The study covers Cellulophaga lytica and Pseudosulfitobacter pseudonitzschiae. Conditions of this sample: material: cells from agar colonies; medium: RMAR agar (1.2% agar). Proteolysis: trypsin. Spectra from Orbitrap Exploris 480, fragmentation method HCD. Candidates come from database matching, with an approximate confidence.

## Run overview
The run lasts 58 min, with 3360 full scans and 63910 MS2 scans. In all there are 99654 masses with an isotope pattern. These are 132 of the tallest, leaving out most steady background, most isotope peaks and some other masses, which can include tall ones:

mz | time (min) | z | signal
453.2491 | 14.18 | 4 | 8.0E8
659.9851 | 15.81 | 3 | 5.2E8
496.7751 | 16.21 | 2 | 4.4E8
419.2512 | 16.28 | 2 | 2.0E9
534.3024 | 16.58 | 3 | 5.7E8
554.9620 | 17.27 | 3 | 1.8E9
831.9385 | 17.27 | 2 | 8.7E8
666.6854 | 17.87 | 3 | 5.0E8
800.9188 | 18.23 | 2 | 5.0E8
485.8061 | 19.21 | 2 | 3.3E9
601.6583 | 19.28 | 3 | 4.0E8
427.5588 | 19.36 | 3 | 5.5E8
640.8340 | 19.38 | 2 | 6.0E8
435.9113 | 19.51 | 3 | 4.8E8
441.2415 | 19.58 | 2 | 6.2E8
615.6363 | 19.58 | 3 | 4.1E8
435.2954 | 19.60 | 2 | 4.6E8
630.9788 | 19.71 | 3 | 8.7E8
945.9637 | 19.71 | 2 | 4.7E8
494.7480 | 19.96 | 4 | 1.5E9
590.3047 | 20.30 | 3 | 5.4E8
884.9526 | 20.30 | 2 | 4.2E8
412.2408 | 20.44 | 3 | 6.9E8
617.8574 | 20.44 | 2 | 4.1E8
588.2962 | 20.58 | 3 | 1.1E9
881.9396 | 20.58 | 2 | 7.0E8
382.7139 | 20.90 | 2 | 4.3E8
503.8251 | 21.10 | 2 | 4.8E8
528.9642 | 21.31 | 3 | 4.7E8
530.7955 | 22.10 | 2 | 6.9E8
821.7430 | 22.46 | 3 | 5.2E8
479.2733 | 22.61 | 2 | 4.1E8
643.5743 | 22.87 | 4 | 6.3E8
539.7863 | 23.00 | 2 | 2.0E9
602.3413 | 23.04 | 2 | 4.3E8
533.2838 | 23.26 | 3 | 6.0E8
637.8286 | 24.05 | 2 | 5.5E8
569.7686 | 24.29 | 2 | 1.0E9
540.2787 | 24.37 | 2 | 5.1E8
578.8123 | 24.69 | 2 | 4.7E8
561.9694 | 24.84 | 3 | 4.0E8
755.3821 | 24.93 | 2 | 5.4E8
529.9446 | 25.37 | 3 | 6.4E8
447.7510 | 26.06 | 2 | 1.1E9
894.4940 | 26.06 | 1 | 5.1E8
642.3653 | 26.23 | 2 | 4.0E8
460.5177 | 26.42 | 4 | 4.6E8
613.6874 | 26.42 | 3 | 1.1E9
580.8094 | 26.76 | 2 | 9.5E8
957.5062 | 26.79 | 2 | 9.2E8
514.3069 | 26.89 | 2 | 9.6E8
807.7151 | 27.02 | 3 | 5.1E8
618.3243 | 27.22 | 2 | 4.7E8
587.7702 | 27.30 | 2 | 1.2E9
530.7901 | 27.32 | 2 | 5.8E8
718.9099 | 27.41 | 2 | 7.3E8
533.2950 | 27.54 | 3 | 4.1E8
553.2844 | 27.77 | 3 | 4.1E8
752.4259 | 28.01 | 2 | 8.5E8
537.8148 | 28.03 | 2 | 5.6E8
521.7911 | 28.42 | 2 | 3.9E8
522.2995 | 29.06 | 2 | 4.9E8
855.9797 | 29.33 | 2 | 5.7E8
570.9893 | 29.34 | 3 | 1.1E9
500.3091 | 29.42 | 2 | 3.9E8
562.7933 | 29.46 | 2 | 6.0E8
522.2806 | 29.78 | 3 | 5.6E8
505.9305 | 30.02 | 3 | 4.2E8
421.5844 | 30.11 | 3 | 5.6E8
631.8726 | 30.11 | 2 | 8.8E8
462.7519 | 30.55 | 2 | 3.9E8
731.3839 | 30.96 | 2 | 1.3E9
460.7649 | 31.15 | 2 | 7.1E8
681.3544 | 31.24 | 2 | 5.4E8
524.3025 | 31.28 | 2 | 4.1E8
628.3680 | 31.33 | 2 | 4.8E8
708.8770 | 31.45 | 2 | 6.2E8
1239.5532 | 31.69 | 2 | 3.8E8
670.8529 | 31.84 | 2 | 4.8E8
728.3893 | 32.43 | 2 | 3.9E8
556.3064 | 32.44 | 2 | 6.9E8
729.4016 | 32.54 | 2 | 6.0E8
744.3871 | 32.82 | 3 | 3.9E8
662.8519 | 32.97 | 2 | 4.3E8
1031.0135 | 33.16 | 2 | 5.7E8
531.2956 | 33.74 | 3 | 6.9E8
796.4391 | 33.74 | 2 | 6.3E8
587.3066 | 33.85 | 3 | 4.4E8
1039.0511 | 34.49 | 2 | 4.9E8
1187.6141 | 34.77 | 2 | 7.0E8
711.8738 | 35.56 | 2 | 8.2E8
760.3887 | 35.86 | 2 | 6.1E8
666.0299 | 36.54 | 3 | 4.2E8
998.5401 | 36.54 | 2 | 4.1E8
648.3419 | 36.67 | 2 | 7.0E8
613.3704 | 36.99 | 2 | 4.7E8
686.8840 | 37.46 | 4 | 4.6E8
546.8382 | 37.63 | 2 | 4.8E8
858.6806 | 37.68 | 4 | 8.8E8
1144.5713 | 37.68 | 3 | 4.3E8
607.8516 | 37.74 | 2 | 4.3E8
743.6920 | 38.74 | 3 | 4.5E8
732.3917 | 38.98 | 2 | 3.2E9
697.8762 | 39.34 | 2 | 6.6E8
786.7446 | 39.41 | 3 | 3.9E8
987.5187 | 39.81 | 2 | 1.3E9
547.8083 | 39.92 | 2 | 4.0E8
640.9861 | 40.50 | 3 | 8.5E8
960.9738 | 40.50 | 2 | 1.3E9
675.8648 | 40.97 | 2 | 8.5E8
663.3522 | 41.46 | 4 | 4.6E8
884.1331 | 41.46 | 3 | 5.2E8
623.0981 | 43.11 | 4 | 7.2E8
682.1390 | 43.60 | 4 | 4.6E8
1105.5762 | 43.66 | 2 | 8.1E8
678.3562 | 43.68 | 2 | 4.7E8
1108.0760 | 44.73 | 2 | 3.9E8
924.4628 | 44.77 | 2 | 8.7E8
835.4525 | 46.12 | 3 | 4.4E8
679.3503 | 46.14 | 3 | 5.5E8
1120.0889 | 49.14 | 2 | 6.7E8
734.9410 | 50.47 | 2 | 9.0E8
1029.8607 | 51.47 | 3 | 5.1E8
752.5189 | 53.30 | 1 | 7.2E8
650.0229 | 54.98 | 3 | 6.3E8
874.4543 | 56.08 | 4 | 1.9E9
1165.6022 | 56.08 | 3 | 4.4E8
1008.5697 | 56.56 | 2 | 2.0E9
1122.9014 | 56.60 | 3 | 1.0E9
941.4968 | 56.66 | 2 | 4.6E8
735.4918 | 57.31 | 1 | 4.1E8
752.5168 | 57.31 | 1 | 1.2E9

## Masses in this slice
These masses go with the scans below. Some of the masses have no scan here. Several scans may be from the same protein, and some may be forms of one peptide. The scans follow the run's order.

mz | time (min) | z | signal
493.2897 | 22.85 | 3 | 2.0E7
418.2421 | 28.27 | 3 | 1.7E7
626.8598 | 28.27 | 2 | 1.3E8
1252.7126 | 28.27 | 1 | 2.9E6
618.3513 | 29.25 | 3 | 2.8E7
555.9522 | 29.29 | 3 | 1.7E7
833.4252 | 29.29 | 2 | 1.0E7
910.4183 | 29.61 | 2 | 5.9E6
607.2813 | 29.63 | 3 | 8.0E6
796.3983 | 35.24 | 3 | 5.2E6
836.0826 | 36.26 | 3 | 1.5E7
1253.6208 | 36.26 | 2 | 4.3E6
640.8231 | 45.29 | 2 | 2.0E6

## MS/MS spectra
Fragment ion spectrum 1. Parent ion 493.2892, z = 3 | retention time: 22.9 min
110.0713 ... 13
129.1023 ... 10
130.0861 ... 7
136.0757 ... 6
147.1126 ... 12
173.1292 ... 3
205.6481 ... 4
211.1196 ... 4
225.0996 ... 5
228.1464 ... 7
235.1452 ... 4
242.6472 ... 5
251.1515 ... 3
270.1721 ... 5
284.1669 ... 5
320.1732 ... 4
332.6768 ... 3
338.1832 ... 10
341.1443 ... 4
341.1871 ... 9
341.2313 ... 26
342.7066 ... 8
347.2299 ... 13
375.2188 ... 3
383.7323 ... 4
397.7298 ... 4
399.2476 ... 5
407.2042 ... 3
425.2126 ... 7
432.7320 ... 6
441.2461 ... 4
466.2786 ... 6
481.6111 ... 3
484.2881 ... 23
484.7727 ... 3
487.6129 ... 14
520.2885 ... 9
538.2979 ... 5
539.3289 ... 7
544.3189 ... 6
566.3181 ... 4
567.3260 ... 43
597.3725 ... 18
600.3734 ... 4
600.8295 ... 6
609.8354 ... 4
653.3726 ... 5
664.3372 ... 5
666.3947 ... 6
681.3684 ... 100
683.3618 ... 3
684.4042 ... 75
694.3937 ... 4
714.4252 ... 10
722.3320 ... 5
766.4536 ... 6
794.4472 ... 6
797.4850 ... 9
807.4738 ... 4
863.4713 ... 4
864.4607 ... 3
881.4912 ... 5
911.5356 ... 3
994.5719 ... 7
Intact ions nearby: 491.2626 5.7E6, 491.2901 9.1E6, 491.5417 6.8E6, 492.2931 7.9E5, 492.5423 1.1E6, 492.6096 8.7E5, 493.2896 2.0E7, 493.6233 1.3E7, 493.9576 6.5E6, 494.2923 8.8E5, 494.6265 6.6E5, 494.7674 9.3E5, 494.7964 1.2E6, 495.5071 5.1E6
Candidate: ARLPENISLHSLK - 99%
Source protein: 6-carboxy-5,6,7,8-tetrahydropterin synthase (Celly_1203, F0RG65)
Peak identities:
110.0713 ... 13 imm H
129.1023 ... 10 y1-H2O
130.0861 ... 7 y1-NH3
136.0757 ... 6 unassigned
147.1126 ... 12 y1
173.1292 ... 3 unassigned
205.6481 ... 4 unassigned
211.1196 ... 4 b2-NH3
225.0996 ... 5 internal-HS
228.1464 ... 7 b2
235.1452 ... 4 unassigned
242.6472 ... 5 y4++
251.1515 ... 3 internal-LH
270.1721 ... 5 unassigned
284.1669 ... 5 b5++
320.1732 ... 4 internal-SLH-H2O
332.6768 ... 3 b6-NH3++
338.1832 ... 10 internal-SLH
341.1443 ... 4 internal-PEN
341.1871 ... 9 b6++
341.2313 ... 26 b3
342.7066 ... 8 y6++
347.2299 ... 13 y3
375.2188 ... 3 unassigned
383.7323 ... 4 unassigned
397.7298 ... 4 b7++
399.2476 ... 5 y7++
407.2042 ... 3 unassigned
425.2126 ... 7 internal-SLHS
432.7320 ... 6 b8-NH3++
441.2461 ... 4 b8++
466.2786 ... 6 y4-H2O
481.6111 ... 3 unassigned
484.2881 ... 23 y4
484.7727 ... 3 unassigned
487.6129 ... 14 prec-NH3+++
520.2885 ... 9 unassigned
538.2979 ... 5 unassigned
539.3289 ... 7 a5
544.3189 ... 6 unassigned
566.3181 ... 4 b10++
567.3260 ... 43 b5
597.3725 ... 18 y5
600.3734 ... 4 unassigned
600.8295 ... 6 b11-H2O++
609.8354 ... 4 b11++
653.3726 ... 5 a6
664.3372 ... 5 b6-NH3
666.3947 ... 6 y6-H2O
681.3684 ... 100 b6
683.3618 ... 3 unassigned
684.4042 ... 75 y6
694.3937 ... 4 unassigned
714.4252 ... 10 unassigned
722.3320 ... 5 unassigned
766.4536 ... 6 a7
794.4472 ... 6 b7
797.4850 ... 9 y7
807.4738 ... 4 unassigned
863.4713 ... 4 b8-H2O
864.4607 ... 3 b8-NH3
881.4912 ... 5 b8
911.5356 ... 3 y8
994.5719 ... 7 b9

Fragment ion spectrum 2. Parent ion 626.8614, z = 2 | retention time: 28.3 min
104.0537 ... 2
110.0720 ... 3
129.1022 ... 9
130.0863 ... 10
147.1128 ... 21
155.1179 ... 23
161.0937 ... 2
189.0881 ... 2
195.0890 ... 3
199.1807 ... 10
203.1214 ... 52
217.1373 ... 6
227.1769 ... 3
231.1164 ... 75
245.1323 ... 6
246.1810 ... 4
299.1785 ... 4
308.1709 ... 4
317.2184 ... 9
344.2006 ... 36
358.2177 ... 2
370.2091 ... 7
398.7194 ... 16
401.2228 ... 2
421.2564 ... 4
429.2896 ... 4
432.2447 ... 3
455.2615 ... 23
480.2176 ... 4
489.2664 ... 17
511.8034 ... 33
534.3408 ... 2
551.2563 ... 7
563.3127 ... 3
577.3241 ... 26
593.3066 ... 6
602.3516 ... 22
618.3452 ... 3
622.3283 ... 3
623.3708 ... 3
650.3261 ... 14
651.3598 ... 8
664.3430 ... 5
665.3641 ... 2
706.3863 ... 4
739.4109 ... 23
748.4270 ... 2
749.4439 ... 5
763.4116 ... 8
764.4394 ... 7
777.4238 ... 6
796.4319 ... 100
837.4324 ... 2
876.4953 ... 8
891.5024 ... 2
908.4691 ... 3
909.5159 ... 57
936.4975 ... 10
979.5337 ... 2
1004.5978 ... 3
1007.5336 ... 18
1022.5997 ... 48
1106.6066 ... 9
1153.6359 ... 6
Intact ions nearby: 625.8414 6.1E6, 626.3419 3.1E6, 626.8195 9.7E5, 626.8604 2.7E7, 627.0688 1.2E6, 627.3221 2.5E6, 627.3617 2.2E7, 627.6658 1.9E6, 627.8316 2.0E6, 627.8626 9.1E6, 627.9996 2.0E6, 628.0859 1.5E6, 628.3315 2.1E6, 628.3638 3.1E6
Candidate: VMLIGHLGDAVK - 99%
Source protein: Single-stranded DNA-binding protein (Celly_1026, F0RE93)
Peak identities:
104.0537 ... 2 imm M
110.0720 ... 3 imm H
129.1022 ... 9 y1-H2O
130.0863 ... 10 y1-NH3
147.1128 ... 21 y1
155.1179 ... 23 unassigned
161.0937 ... 2 unassigned
189.0881 ... 2 unassigned
195.0890 ... 3 internal-GH
199.1807 ... 10 internal-LI-CO
203.1214 ... 52 a2
217.1373 ... 6 internal-ML-CO
227.1769 ... 3 internal-LI
231.1164 ... 75 b2
245.1323 ... 6 internal-ML
246.1810 ... 4 y2
299.1785 ... 4 unassigned
308.1709 ... 4 internal-IGH
317.2184 ... 9 y3
344.2006 ... 36 b3
358.2177 ... 2 internal-MLI
370.2091 ... 7 y7++
398.7194 ... 16 y8++
401.2228 ... 2 unassigned
421.2564 ... 4 internal-LIGH
429.2896 ... 4 unassigned
432.2447 ... 3 y4
455.2615 ... 23 y9++
480.2176 ... 4 unassigned
489.2664 ... 17 y5
511.8034 ... 33 y10++
534.3408 ... 2 unassigned
551.2563 ... 7 unassigned
563.3127 ... 3 unassigned
577.3241 ... 26 y11++
593.3066 ... 6 unassigned
602.3516 ... 22 y6
618.3452 ... 3 prec-NH3++
622.3283 ... 3 unassigned
623.3708 ... 3 a6
650.3261 ... 14 unassigned
651.3598 ... 8 b6
664.3430 ... 5 unassigned
665.3641 ... 2 unassigned
706.3863 ... 4 unassigned
739.4109 ... 23 y7
748.4270 ... 2 unassigned
749.4439 ... 5 unassigned
763.4116 ... 8 unassigned
764.4394 ... 7 unassigned
777.4238 ... 6 unassigned
796.4319 ... 100 y8
837.4324 ... 2 unassigned
876.4953 ... 8 unassigned
891.5024 ... 2 y9-H2O
908.4691 ... 3 unassigned
909.5159 ... 57 y9
936.4975 ... 10 b9
979.5337 ... 2 a10
1004.5978 ... 3 y10-H2O
1007.5336 ... 18 b10
1022.5997 ... 48 y10
1106.6066 ... 9 b11
1153.6359 ... 6 y11

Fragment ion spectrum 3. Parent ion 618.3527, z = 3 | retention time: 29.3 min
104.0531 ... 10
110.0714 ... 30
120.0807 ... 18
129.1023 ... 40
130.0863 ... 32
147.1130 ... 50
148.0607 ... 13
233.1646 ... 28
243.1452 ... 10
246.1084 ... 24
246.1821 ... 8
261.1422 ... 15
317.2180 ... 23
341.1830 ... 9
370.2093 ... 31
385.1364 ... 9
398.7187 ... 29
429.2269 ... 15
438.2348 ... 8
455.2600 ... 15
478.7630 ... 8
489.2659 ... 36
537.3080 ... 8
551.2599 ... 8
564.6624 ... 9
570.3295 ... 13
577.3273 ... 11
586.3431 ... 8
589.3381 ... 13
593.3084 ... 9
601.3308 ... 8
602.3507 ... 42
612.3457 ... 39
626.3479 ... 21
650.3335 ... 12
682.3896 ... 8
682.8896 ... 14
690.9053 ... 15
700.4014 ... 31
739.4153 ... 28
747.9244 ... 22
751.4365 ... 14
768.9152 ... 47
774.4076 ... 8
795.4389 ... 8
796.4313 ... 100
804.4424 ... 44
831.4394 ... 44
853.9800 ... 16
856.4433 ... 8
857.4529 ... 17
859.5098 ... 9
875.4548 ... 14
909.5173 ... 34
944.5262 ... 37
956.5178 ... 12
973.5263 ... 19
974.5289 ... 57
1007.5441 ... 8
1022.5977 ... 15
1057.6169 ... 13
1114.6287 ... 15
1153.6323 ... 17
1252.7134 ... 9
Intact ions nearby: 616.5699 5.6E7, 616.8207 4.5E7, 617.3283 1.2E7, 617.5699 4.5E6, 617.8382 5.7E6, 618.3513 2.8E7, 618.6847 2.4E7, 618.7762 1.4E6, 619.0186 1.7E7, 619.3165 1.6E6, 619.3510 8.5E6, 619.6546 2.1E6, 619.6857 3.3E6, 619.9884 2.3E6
Relative to scan 2, the neutral mass is about 600.33 Da heavier. Shared peaks include that scan's y7++, y8, y8++, y9, y9++, y10, y11 and y11++. Shifted by that mass: scan 2's b2 to 831.44 (b8 here), b3 to 944.53 (b9 here).
Candidate: SGTLNKVMLIGHLGDAVK - 99%
Source protein: Single-stranded DNA-binding protein (Celly_1026, F0RE93)
Peak identities:
104.0531 ... 10 imm M
110.0714 ... 30 imm H
120.0807 ... 18 unassigned
129.1023 ... 40 y1-H2O
130.0863 ... 32 y1-NH3
147.1130 ... 50 y1
148.0607 ... 13 unassigned
233.1646 ... 28 unassigned
243.1452 ... 10 internal-NK
246.1084 ... 24 b3
246.1821 ... 8 y2
261.1422 ... 15 unassigned
317.2180 ... 23 y3
341.1830 ... 9 b4-H2O
370.2093 ... 31 y7++
385.1364 ... 9 unassigned
398.7187 ... 29 y8++
429.2269 ... 15 unassigned
438.2348 ... 8 unassigned
455.2600 ... 15 y9++
478.7630 ... 8 unassigned
489.2659 ... 36 y5
537.3080 ... 8 unassigned
551.2599 ... 8 unassigned
564.6624 ... 9 unassigned
570.3295 ... 13 y16+++
577.3273 ... 11 y11++
586.3431 ... 8 unassigned
589.3381 ... 13 y17+++
593.3084 ... 9 unassigned
601.3308 ... 8 b6
602.3507 ... 42 y6
612.3457 ... 39 prec-H2O+++
626.3479 ... 21 b12++
650.3335 ... 12 unassigned
682.3896 ... 8 b7-H2O
682.8896 ... 14 b13++
690.9053 ... 15 y13++
700.4014 ... 31 b7
739.4153 ... 28 y7
747.9244 ... 22 y14++
751.4365 ... 14 unassigned
768.9152 ... 47 b15++
774.4076 ... 8 unassigned
795.4389 ... 8 unassigned
796.4313 ... 100 y8
804.4424 ... 44 b16++
831.4394 ... 44 b8
853.9800 ... 16 unassigned
856.4433 ... 8 unassigned
857.4529 ... 17 unassigned
859.5098 ... 9 unassigned
875.4548 ... 14 unassigned
909.5173 ... 34 y9
944.5262 ... 37 b9
956.5178 ... 12 unassigned
973.5263 ... 19 unassigned
974.5289 ... 57 unassigned
1007.5441 ... 8 unassigned
1022.5977 ... 15 y10
1057.6169 ... 13 b10
1114.6287 ... 15 b11
1153.6323 ... 17 y11
1252.7134 ... 9 y12

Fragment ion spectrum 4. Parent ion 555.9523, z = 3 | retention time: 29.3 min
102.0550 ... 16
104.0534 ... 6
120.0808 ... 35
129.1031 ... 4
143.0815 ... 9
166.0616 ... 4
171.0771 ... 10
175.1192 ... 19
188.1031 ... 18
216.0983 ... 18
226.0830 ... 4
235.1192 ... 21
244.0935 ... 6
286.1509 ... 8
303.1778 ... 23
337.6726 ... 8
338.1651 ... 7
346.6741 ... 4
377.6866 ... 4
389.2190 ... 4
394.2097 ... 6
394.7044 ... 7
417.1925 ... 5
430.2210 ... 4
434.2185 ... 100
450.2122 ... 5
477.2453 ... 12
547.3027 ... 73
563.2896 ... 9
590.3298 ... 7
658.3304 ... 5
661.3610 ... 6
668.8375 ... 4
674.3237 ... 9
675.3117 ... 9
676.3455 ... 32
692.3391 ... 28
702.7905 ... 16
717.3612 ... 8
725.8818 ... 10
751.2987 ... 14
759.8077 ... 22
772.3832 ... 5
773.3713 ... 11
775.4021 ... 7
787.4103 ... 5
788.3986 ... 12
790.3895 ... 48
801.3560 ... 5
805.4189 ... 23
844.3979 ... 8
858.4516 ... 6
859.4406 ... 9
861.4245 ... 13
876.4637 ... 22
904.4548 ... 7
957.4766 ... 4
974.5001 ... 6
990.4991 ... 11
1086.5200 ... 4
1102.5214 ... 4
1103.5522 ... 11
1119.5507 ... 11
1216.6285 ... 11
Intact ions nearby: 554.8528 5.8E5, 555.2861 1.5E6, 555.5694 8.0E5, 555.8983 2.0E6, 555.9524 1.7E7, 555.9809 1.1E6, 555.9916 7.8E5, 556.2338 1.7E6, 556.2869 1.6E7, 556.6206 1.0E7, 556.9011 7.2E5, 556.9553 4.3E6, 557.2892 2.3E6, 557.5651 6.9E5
Candidate: NTPHIELANELMQR - 99%
Source protein: 6-carboxy-5,6,7,8-tetrahydropterin synthase (Celly_1203, F0RG65)
Peak identities:
102.0550 ... 16 imm E
104.0534 ... 6 imm M
120.0808 ... 35 unassigned
129.1031 ... 4 unassigned
143.0815 ... 9 unassigned
166.0616 ... 4 unassigned
171.0771 ... 10 unassigned
175.1192 ... 19 y1
188.1031 ... 18 a2
216.0983 ... 18 b2
226.0830 ... 4 internal-NE-H2O
235.1192 ... 21 internal-PH
244.0935 ... 6 internal-NE
286.1509 ... 8 y2-NH3
303.1778 ... 23 y2
337.6726 ... 8 b6-H2O++
338.1651 ... 7 b6-NH3++
346.6741 ... 4 b6++
377.6866 ... 4 unassigned
389.2190 ... 4 unassigned
394.2097 ... 6 b7-H2O++
394.7044 ... 7 b7-NH3++
417.1925 ... 5 y3-NH3
430.2210 ... 4 b8-NH3++
434.2185 ... 100 y3
450.2122 ... 5 b4
477.2453 ... 12 internal-PHIE
547.3027 ... 73 y4
563.2896 ... 9 b5
590.3298 ... 7 internal-PHIEL
658.3304 ... 5 y5-H2O
661.3610 ... 6 unassigned
668.8375 ... 4 y11-NH3++
674.3237 ... 9 b6-H2O
675.3117 ... 9 b6-NH3
676.3455 ... 32 y5
692.3391 ... 28 b6
702.7905 ... 16 unassigned
717.3612 ... 8 y12-NH3++
725.8818 ... 10 y12++
751.2987 ... 14 unassigned
759.8077 ... 22 unassigned
772.3832 ... 5 y6-H2O
773.3713 ... 11 y6-NH3
775.4021 ... 7 unassigned
787.4103 ... 5 b7-H2O
788.3986 ... 12 b7-NH3
790.3895 ... 48 y6
801.3560 ... 5 unassigned
805.4189 ... 23 b7
844.3979 ... 8 y7-NH3
858.4516 ... 6 b8-H2O
859.4406 ... 9 b8-NH3
861.4245 ... 13 y7
876.4637 ... 22 b8
904.4548 ... 7 unassigned
957.4766 ... 4 y8-NH3
974.5001 ... 6 y8
990.4991 ... 11 b9
1086.5200 ... 4 y9-NH3
1102.5214 ... 4 b10-NH3
1103.5522 ... 11 y9
1119.5507 ... 11 b10
1216.6285 ... 11 y10

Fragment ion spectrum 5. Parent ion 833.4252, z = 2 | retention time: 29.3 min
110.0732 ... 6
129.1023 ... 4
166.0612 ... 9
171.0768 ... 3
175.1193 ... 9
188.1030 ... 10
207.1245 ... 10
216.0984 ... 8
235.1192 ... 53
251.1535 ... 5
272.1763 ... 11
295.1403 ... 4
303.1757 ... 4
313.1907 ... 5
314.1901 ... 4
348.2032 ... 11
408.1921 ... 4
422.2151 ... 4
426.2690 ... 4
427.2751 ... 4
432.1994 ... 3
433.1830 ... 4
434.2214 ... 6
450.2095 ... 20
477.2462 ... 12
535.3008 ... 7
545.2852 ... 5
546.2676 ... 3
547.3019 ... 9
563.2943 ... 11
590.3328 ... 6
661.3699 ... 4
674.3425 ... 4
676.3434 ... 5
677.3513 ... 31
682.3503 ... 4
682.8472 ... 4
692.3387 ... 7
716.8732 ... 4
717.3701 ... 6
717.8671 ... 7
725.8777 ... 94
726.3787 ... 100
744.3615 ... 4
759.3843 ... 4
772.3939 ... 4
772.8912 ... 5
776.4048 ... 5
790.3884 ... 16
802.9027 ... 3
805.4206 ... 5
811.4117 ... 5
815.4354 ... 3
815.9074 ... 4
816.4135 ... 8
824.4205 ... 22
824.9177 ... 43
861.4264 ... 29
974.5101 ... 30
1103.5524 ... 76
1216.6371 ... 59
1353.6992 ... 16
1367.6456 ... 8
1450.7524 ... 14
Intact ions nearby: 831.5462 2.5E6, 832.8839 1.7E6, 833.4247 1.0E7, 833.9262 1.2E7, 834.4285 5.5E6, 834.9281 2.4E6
Same neutral mass as scan 4, at another charge and at about the same time. Shared peaks include scan 4's y4, y5, y6, y7, y8, y9, y10 and y12++.
Candidate: NTPHIELANELMQR - 99%
Source protein: 6-carboxy-5,6,7,8-tetrahydropterin synthase (Celly_1203, F0RG65)
Peak identities:
110.0732 ... 6 imm H
129.1023 ... 4 unassigned
166.0612 ... 9 unassigned
171.0768 ... 3 unassigned
175.1193 ... 9 y1
188.1030 ... 10 a2
207.1245 ... 10 internal-PH-CO
216.0984 ... 8 b2
235.1192 ... 53 internal-PH
251.1535 ... 5 unassigned
272.1763 ... 11 unassigned
295.1403 ... 4 b3-H2O
303.1757 ... 4 y2
313.1907 ... 5 unassigned
314.1901 ... 4 unassigned
348.2032 ... 11 internal-PHI
408.1921 ... 4 unassigned
422.2151 ... 4 y7-H2O++
426.2690 ... 4 unassigned
427.2751 ... 4 unassigned
432.1994 ... 3 b4-H2O
433.1830 ... 4 b4-NH3
434.2214 ... 6 y3
450.2095 ... 20 b4
477.2462 ... 12 internal-PHIE
535.3008 ... 7 a5
545.2852 ... 5 b5-H2O
546.2676 ... 3 b5-NH3
547.3019 ... 9 y4
563.2943 ... 11 b5
590.3328 ... 6 internal-PHIEL
661.3699 ... 4 internal-PHIELA
674.3425 ... 4 unassigned
676.3434 ... 5 y5
677.3513 ... 31 y11++
682.3503 ... 4 unassigned
682.8472 ... 4 unassigned
692.3387 ... 7 b6
716.8732 ... 4 y12-H2O++
717.3701 ... 6 y12-NH3++
717.8671 ... 7 y12-NH3++ iso1
725.8777 ... 94 y12++
726.3787 ... 100 y12++ iso1
744.3615 ... 4 unassigned
759.3843 ... 4 unassigned
772.3939 ... 4 unassigned
772.8912 ... 5 unassigned
776.4048 ... 5 y13++
790.3884 ... 16 y6
802.9027 ... 3 unassigned
805.4206 ... 5 b7
811.4117 ... 5 unassigned
815.4354 ... 3 unassigned
815.9074 ... 4 unassigned
816.4135 ... 8 unassigned
824.4205 ... 22 prec-H2O++
824.9177 ... 43 prec-NH3++
861.4264 ... 29 y7
974.5101 ... 30 y8
1103.5524 ... 76 y9
1216.6371 ... 59 y10
1353.6992 ... 16 y11
1367.6456 ... 8 unassigned
1450.7524 ... 14 y12

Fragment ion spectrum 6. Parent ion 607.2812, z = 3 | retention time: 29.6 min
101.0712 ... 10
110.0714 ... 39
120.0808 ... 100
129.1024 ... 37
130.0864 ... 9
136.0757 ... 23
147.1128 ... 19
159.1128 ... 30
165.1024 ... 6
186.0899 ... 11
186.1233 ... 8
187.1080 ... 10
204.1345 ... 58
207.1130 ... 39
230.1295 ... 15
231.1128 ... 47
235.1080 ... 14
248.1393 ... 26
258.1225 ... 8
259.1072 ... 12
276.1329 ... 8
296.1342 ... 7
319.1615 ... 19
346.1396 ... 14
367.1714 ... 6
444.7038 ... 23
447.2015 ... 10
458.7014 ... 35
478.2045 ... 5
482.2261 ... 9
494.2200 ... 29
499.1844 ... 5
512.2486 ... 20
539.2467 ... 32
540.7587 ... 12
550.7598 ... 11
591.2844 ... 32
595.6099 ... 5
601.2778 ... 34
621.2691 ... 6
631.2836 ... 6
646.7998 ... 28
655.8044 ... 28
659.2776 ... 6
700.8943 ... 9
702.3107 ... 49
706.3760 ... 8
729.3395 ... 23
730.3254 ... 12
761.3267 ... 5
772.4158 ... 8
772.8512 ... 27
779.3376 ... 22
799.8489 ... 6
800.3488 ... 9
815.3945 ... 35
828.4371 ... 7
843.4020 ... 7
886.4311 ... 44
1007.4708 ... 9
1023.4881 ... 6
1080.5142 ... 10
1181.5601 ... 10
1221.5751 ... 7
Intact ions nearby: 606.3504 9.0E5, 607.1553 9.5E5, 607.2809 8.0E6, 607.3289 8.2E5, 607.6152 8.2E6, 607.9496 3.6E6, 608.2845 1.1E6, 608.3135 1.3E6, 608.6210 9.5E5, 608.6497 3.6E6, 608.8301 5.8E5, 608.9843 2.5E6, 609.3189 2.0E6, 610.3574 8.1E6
Candidate: QFSFETGHALYGYDGK - 99%
Source protein: 6-carboxy-5,6,7,8-tetrahydropterin synthase (Celly_1203, F0RG65)
Peak identities:
101.0712 ... 10 a1
110.0714 ... 39 imm H
120.0808 ... 100 imm F
129.1024 ... 37 y1-H2O
130.0864 ... 9 y1-NH3
136.0757 ... 23 imm Y
147.1128 ... 19 y1
159.1128 ... 30 unassigned
165.1024 ... 6 unassigned
186.0899 ... 11 unassigned
186.1233 ... 8 y2-H2O
187.1080 ... 10 y2-NH3
204.1345 ... 58 y2
207.1130 ... 39 internal-FS-CO
230.1295 ... 15 unassigned
231.1128 ... 47 unassigned
235.1080 ... 14 internal-FS
248.1393 ... 26 a2
258.1225 ... 8 b2-H2O
259.1072 ... 12 b2-NH3
276.1329 ... 8 b2
296.1342 ... 7 internal-TGH
319.1615 ... 19 y3
346.1396 ... 14 b3-NH3
367.1714 ... 6 internal-TGHA
444.7038 ... 23 unassigned
447.2015 ... 10 unassigned
458.7014 ... 35 b8-H2O++
478.2045 ... 5 unassigned
482.2261 ... 9 y4
494.2200 ... 29 b9-H2O++
499.1844 ... 5 internal-YGYD
512.2486 ... 20 y9++
539.2467 ... 32 y5
540.7587 ... 12 y10++
550.7598 ... 11 b10-H2O++
591.2844 ... 32 y11++
595.6099 ... 5 unassigned
601.2778 ... 34 prec-H2O+++
621.2691 ... 6 b5-H2O
631.2836 ... 6 unassigned
646.7998 ... 28 y12-H2O++
655.8044 ... 28 y12++
659.2776 ... 6 unassigned
700.8943 ... 9 unassigned
702.3107 ... 49 y6
706.3760 ... 8 unassigned
729.3395 ... 23 y13++
730.3254 ... 12 unassigned
761.3267 ... 5 unassigned
772.4158 ... 8 unassigned
772.8512 ... 27 y14++
779.3376 ... 22 b7-H2O
799.8489 ... 6 b14-H2O++
800.3488 ... 9 b14-NH3++
815.3945 ... 35 y7
828.4371 ... 7 unassigned
843.4020 ... 7 unassigned
886.4311 ... 44 y8
1007.4708 ... 9 unassigned
1023.4881 ... 6 y9
1080.5142 ... 10 y10
1181.5601 ... 10 y11
1221.5751 ... 7 unassigned

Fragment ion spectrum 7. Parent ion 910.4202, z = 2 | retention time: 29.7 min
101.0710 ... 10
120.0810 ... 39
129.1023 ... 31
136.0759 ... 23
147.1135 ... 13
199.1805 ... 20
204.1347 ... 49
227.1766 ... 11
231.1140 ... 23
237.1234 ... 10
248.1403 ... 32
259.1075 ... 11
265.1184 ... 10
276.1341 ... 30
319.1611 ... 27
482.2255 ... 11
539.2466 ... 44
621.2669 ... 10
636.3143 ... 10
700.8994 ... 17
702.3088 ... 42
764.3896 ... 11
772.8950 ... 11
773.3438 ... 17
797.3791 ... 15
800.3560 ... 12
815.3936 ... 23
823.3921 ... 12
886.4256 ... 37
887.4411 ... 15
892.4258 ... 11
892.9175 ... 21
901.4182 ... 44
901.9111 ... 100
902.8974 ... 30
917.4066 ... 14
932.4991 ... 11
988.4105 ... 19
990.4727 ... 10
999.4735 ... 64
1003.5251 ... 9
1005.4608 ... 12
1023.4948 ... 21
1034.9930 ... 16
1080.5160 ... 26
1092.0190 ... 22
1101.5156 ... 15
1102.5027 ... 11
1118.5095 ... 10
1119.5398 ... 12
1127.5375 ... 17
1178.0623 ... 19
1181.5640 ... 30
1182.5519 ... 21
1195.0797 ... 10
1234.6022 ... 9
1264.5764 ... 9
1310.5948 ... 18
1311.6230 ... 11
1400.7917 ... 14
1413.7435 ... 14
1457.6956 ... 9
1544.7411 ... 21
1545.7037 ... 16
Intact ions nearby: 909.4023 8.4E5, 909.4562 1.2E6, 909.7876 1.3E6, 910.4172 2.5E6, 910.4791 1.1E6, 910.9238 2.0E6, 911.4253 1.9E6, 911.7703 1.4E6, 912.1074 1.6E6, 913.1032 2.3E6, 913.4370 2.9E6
Same neutral mass as scan 6, in a different charge state and at about the same time. The peaks in common include scan 6's y4, y5, y6, y7, y8, y9, y10 and y11.
Candidate: QFSFETGHALYGYDGK - 99%
Source protein: 6-carboxy-5,6,7,8-tetrahydropterin synthase (Celly_1203, F0RG65)
Peak identities:
101.0710 ... 10 a1
120.0810 ... 39 imm F
129.1023 ... 31 y1-H2O
136.0759 ... 23 imm Y
147.1135 ... 13 y1
199.1805 ... 20 unassigned
204.1347 ... 49 y2
227.1766 ... 11 unassigned
231.1140 ... 23 unassigned
237.1234 ... 10 unassigned
248.1403 ... 32 a2
259.1075 ... 11 b2-NH3
265.1184 ... 10 unassigned
276.1341 ... 30 b2
319.1611 ... 27 y3
482.2255 ... 11 y4
539.2466 ... 44 y5
621.2669 ... 10 b5-H2O
636.3143 ... 10 unassigned
700.8994 ... 17 unassigned
702.3088 ... 42 y6
764.3896 ... 11 unassigned
772.8950 ... 11 unassigned
773.3438 ... 17 unassigned
797.3791 ... 15 y7-H2O
800.3560 ... 12 b14-NH3++
815.3936 ... 23 y7
823.3921 ... 12 unassigned
886.4256 ... 37 y8
887.4411 ... 15 unassigned
892.4258 ... 11 unassigned
892.9175 ... 21 unassigned
901.4182 ... 44 prec-H2O++
901.9111 ... 100 prec-NH3++
902.8974 ... 30 unassigned
917.4066 ... 14 unassigned
932.4991 ... 11 unassigned
988.4105 ... 19 b9-NH3
990.4727 ... 10 unassigned
999.4735 ... 64 unassigned
1003.5251 ... 9 unassigned
1005.4608 ... 12 b9
1023.4948 ... 21 y9
1034.9930 ... 16 unassigned
1080.5160 ... 26 y10
1092.0190 ... 22 unassigned
1101.5156 ... 15 b10-NH3
1102.5027 ... 11 unassigned
1118.5095 ... 10 b10
1119.5398 ... 12 unassigned
1127.5375 ... 17 unassigned
1178.0623 ... 19 unassigned
1181.5640 ... 30 y11
1182.5519 ... 21 unassigned
1195.0797 ... 10 unassigned
1234.6022 ... 9 unassigned
1264.5764 ... 9 b11-NH3
1310.5948 ... 18 y12
1311.6230 ... 11 unassigned
1400.7917 ... 14 unassigned
1413.7435 ... 14 unassigned
1457.6956 ... 9 y13
1544.7411 ... 21 unassigned
1545.7037 ... 16 unassigned

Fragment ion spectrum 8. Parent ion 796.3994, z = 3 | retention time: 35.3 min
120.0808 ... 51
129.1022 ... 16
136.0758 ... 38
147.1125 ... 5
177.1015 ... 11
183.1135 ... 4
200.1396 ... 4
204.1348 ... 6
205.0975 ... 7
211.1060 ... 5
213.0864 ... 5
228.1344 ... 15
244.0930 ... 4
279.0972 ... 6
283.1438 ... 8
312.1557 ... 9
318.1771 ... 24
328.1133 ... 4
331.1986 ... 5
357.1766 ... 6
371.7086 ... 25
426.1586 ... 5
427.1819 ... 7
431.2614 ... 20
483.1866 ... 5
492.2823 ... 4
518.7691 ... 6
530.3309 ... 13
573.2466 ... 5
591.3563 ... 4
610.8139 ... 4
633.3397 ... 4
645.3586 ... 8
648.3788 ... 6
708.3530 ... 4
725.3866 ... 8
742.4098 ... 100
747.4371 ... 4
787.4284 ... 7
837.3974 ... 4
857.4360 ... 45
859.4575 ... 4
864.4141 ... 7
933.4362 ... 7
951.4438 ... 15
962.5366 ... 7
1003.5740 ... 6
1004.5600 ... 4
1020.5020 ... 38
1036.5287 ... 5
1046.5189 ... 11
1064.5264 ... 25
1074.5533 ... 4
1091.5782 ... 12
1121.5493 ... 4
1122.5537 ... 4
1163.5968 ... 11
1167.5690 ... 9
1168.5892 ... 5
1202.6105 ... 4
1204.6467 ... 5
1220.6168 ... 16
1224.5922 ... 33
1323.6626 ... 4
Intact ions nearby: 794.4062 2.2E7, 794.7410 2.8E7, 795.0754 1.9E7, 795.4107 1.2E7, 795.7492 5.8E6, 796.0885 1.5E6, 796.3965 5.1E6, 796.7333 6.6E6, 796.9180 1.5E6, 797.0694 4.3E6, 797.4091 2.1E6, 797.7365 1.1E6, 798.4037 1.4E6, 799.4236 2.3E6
Candidate: unknown

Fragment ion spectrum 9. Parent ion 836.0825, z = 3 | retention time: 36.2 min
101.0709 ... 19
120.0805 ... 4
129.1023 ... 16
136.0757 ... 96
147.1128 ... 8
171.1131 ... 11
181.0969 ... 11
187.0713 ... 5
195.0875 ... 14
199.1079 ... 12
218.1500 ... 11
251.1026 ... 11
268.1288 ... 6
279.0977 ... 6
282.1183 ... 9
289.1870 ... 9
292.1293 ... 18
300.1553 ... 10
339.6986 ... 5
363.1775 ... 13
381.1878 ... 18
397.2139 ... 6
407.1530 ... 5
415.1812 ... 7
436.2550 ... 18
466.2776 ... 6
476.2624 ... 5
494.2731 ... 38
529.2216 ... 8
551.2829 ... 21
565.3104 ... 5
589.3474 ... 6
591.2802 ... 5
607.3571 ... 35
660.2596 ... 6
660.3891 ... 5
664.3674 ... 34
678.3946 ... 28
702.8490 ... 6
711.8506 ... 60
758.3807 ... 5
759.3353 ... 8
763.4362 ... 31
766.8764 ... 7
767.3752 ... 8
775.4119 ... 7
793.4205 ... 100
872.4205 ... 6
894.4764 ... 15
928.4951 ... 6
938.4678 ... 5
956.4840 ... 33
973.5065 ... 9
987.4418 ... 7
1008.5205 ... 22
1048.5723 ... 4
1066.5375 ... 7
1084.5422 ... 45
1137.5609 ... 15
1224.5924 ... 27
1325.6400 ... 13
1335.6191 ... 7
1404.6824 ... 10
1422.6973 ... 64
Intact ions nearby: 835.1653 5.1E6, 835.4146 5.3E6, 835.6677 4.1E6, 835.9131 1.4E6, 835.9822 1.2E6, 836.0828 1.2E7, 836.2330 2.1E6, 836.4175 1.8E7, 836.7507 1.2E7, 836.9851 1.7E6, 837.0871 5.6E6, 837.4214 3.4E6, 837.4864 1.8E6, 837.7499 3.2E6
Candidate: GHSVILADYQPTSENMVIDFAAK - 98%
Source protein: 6-carboxy-5,6,7,8-tetrahydropterin synthase (Celly_1203, F0RG65)
Peak identities:
101.0709 ... 19 imm Q
120.0805 ... 4 imm F
129.1023 ... 16 y1-H2O
136.0757 ... 96 imm Y
147.1128 ... 8 y1
171.1131 ... 11 internal-PT-CO
181.0969 ... 11 internal-PT-H2O
187.0713 ... 5 internal-AD
195.0875 ... 14 b2
199.1079 ... 12 internal-PT
218.1500 ... 11 y2
251.1026 ... 11 internal-DY-CO
268.1288 ... 6 unassigned
279.0977 ... 6 internal-DY
282.1183 ... 9 b3
289.1870 ... 9 y3
292.1293 ... 18 internal-YQ
300.1553 ... 10 internal-LAD
339.6986 ... 5 b7++
363.1775 ... 13 b4-H2O
381.1878 ... 18 b4
397.2139 ... 6 b8++
407.1530 ... 5 internal-DYQ
415.1812 ... 7 internal-PTSE
436.2550 ... 18 y4
466.2776 ... 6 a5
476.2624 ... 5 b5-H2O
494.2731 ... 38 b5
529.2216 ... 8 internal-PTSEN
551.2829 ... 21 y5
565.3104 ... 5 unassigned
589.3474 ... 6 b6-H2O
591.2802 ... 5 unassigned
607.3571 ... 35 b6
660.2596 ... 6 unassigned
660.3891 ... 5 b7-H2O
664.3674 ... 34 y6
678.3946 ... 28 b7
702.8490 ... 6 y13-H2O++
711.8506 ... 60 y13++
758.3807 ... 5 unassigned
759.3353 ... 8 unassigned
763.4362 ... 31 y7
766.8764 ... 7 y14-H2O++
767.3752 ... 8 y14-H2O++ iso1
775.4119 ... 7 b8-H2O
793.4205 ... 100 b8
872.4205 ... 6 unassigned
894.4764 ... 15 y8
928.4951 ... 6 a9
938.4678 ... 5 b9-H2O
956.4840 ... 33 b9
973.5065 ... 9 unassigned
987.4418 ... 7 unassigned
1008.5205 ... 22 y9
1048.5723 ... 4 unassigned
1066.5375 ... 7 b10-H2O
1084.5422 ... 45 b10
1137.5609 ... 15 y10
1224.5924 ... 27 y11
1325.6400 ... 13 y12
1335.6191 ... 7 unassigned
1404.6824 ... 10 y13-H2O
1422.6973 ... 64 y13

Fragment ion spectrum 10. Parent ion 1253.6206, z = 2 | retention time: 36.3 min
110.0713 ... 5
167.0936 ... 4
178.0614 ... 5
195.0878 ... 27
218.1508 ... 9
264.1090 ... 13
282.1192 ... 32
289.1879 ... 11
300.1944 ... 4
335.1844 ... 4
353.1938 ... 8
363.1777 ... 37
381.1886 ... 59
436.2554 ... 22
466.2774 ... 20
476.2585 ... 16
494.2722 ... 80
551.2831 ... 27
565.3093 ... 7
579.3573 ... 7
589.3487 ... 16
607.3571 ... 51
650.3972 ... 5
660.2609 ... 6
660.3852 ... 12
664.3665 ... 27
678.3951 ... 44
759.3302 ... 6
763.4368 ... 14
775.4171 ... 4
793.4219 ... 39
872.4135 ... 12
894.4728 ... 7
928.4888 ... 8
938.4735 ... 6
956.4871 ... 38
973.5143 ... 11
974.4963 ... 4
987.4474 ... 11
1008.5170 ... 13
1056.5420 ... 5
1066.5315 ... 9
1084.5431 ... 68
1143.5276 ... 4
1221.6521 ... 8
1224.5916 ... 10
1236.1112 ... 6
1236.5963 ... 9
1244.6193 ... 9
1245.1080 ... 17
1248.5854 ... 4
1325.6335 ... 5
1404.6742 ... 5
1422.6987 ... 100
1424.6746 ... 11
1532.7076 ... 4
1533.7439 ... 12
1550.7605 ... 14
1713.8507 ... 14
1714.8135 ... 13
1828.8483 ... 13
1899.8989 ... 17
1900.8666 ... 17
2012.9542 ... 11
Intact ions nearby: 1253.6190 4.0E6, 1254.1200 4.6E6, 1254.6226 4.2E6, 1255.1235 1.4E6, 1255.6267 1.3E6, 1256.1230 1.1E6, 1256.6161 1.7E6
The same neutral mass as scan 9, at another charge and at about the same time. Shared peaks include scan 9's y5, y6, y7, y8, y9, y11, y12 and y13.
Candidate: GHSVILADYQPTSENMVIDFAAK - 99%
Source protein: 6-carboxy-5,6,7,8-tetrahydropterin synthase (Celly_1203, F0RG65)
Peak identities:
110.0713 ... 5 imm H
167.0936 ... 4 a2
178.0614 ... 5 unassigned
195.0878 ... 27 b2
218.1508 ... 9 y2
264.1090 ... 13 b3-H2O
282.1192 ... 32 b3
289.1879 ... 11 y3
300.1944 ... 4 internal-SVI
335.1844 ... 4 unassigned
353.1938 ... 8 a4
363.1777 ... 37 b4-H2O
381.1886 ... 59 b4
436.2554 ... 22 y4
466.2774 ... 20 a5
476.2585 ... 16 b5-H2O
494.2722 ... 80 b5
551.2831 ... 27 y5
565.3093 ... 7 unassigned
579.3573 ... 7 unassigned
589.3487 ... 16 b6-H2O
607.3571 ... 51 b6
650.3972 ... 5 a7
660.2609 ... 6 unassigned
660.3852 ... 12 b7-H2O
664.3665 ... 27 y6
678.3951 ... 44 b7
759.3302 ... 6 unassigned
763.4368 ... 14 y7
775.4171 ... 4 b8-H2O
793.4219 ... 39 b8
872.4135 ... 12 b16++
894.4728 ... 7 y8
928.4888 ... 8 a9
938.4735 ... 6 b9-H2O
956.4871 ... 38 b9
973.5143 ... 11 unassigned
974.4963 ... 4 unassigned
987.4474 ... 11 unassigned
1008.5170 ... 13 y9
1056.5420 ... 5 a10
1066.5315 ... 9 b10-H2O
1084.5431 ... 68 b10
1143.5276 ... 4 unassigned
1221.6521 ... 8 unassigned
1224.5916 ... 10 y11
1236.1112 ... 6 unassigned
1236.5963 ... 9 unassigned
1244.6193 ... 9 prec-H2O++
1245.1080 ... 17 prec-NH3++
1248.5854 ... 4 unassigned
1325.6335 ... 5 y12
1404.6742 ... 5 y13-H2O
1422.6987 ... 100 y13
1424.6746 ... 11 unassigned
1532.7076 ... 4 unassigned
1533.7439 ... 12 y14-NH3
1550.7605 ... 14 y14
1713.8507 ... 14 unassigned
1714.8135 ... 13 unassigned
1828.8483 ... 13 y16
1899.8989 ... 17 y17
1900.8666 ... 17 unassigned
2012.9542 ... 11 y18

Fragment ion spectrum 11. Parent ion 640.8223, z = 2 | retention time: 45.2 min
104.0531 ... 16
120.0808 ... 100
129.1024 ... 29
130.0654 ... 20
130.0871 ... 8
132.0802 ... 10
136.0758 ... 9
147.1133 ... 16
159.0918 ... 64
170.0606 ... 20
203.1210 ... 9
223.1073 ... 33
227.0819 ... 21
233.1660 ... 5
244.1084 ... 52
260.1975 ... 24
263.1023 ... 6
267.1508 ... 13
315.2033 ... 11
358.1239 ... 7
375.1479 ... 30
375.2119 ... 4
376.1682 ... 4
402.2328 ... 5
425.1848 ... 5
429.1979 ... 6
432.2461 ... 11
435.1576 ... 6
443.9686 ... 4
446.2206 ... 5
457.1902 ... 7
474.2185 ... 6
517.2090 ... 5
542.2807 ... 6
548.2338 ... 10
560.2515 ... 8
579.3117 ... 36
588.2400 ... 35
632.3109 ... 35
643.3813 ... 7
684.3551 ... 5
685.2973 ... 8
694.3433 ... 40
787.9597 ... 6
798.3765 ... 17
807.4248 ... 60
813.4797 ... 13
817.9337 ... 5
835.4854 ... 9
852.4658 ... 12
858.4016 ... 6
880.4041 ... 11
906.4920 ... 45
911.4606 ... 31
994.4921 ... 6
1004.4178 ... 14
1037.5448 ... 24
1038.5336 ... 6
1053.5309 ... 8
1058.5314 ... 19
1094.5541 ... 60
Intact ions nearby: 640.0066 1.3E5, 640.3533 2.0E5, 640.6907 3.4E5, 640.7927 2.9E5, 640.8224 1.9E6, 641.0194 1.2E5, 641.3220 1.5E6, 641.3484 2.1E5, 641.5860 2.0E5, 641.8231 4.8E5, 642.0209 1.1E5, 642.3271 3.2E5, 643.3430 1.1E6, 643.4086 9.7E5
Candidate: WGMVIDFGDLK - 99%
Source protein: 6-carboxy-5,6,7,8-tetrahydropterin synthase (Celly_1203, F0RG65)
Peak identities:
104.0531 ... 16 imm M
120.0808 ... 100 imm F
129.1024 ... 29 y1-H2O
130.0654 ... 20 unassigned
130.0871 ... 8 y1-NH3
132.0802 ... 10 unassigned
136.0758 ... 9 unassigned
147.1133 ... 16 y1
159.0918 ... 64 imm W
170.0606 ... 20 unassigned
203.1210 ... 9 unassigned
223.1073 ... 33 unassigned
227.0819 ... 21 unassigned
233.1660 ... 5 unassigned
244.1084 ... 52 b2
260.1975 ... 24 y2
263.1023 ... 6 internal-DF
267.1508 ... 13 unassigned
315.2033 ... 11 unassigned
358.1239 ... 7 unassigned
375.1479 ... 30 b3
375.2119 ... 4 unassigned
376.1682 ... 4 unassigned
402.2328 ... 5 unassigned
425.1848 ... 5 unassigned
429.1979 ... 6 unassigned
432.2461 ... 11 y4
435.1576 ... 6 unassigned
443.9686 ... 4 unassigned
446.2206 ... 5 a4
457.1902 ... 7 unassigned
474.2185 ... 6 b4
517.2090 ... 5 unassigned
542.2807 ... 6 unassigned
548.2338 ... 10 unassigned
560.2515 ... 8 unassigned
579.3117 ... 36 y5
588.2400 ... 35 unassigned
632.3109 ... 35 prec-NH3++
643.3813 ... 7 unassigned
684.3551 ... 5 unassigned
685.2973 ... 8 unassigned
694.3433 ... 40 y6
787.9597 ... 6 unassigned
798.3765 ... 17 unassigned
807.4248 ... 60 y7
813.4797 ... 13 unassigned
817.9337 ... 5 unassigned
835.4854 ... 9 unassigned
852.4658 ... 12 unassigned
858.4016 ... 6 unassigned
880.4041 ... 11 unassigned
906.4920 ... 45 y8
911.4606 ... 31 unassigned
994.4921 ... 6 unassigned
1004.4178 ... 14 unassigned
1037.5448 ... 24 y9
1038.5336 ... 6 unassigned
1053.5309 ... 8 unassigned
1058.5314 ... 19 unassigned
1094.5541 ... 60 y10

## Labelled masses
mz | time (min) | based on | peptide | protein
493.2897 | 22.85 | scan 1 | ARLPENISLHSLK | 6-carboxy-5,6,7,8-tetrahydropterin synthase (F0RG65)
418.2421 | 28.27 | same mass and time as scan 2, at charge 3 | VMLIGHLGDAVK | Single-stranded DNA-binding protein (F0RE93)
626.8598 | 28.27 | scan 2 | VMLIGHLGDAVK | Single-stranded DNA-binding protein (F0RE93)
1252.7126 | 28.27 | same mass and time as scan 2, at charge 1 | VMLIGHLGDAVK | Single-stranded DNA-binding protein (F0RE93)
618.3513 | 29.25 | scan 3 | SGTLNKVMLIGHLGDAVK | Single-stranded DNA-binding protein (F0RE93)
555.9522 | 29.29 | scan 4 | NTPHIELANELMQR | 6-carboxy-5,6,7,8-tetrahydropterin synthase (F0RG65)
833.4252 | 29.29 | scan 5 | NTPHIELANELMQR | 6-carboxy-5,6,7,8-tetrahydropterin synthase (F0RG65)
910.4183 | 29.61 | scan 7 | QFSFETGHALYGYDGK | 6-carboxy-5,6,7,8-tetrahydropterin synthase (F0RG65)
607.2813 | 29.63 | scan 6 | QFSFETGHALYGYDGK | 6-carboxy-5,6,7,8-tetrahydropterin synthase (F0RG65)
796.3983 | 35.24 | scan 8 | unknown | -
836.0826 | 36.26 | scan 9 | GHSVILADYQPTSENMVIDFAAK | 6-carboxy-5,6,7,8-tetrahydropterin synthase (F0RG65)
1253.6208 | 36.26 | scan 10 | GHSVILADYQPTSENMVIDFAAK | 6-carboxy-5,6,7,8-tetrahydropterin synthase (F0RG65)
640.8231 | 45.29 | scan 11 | WGMVIDFGDLK | 6-carboxy-5,6,7,8-tetrahydropterin synthase (F0RG65)

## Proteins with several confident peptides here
- Scans 1, 4, 5, 6, 7, 9, 10 and 11: 5 peptides of 6-carboxy-5,6,7,8-tetrahydropterin synthase (Celly_1203, F0RG65). These scans cover residues 9-24, 52-62, 82-118 and 121-133 of its 149 residues.
- Scans 2 and 3: 2 peptides of Single-stranded DNA-binding protein (Celly_1026, F0RE93). These scans cover residues 2-19 of its 162 residues.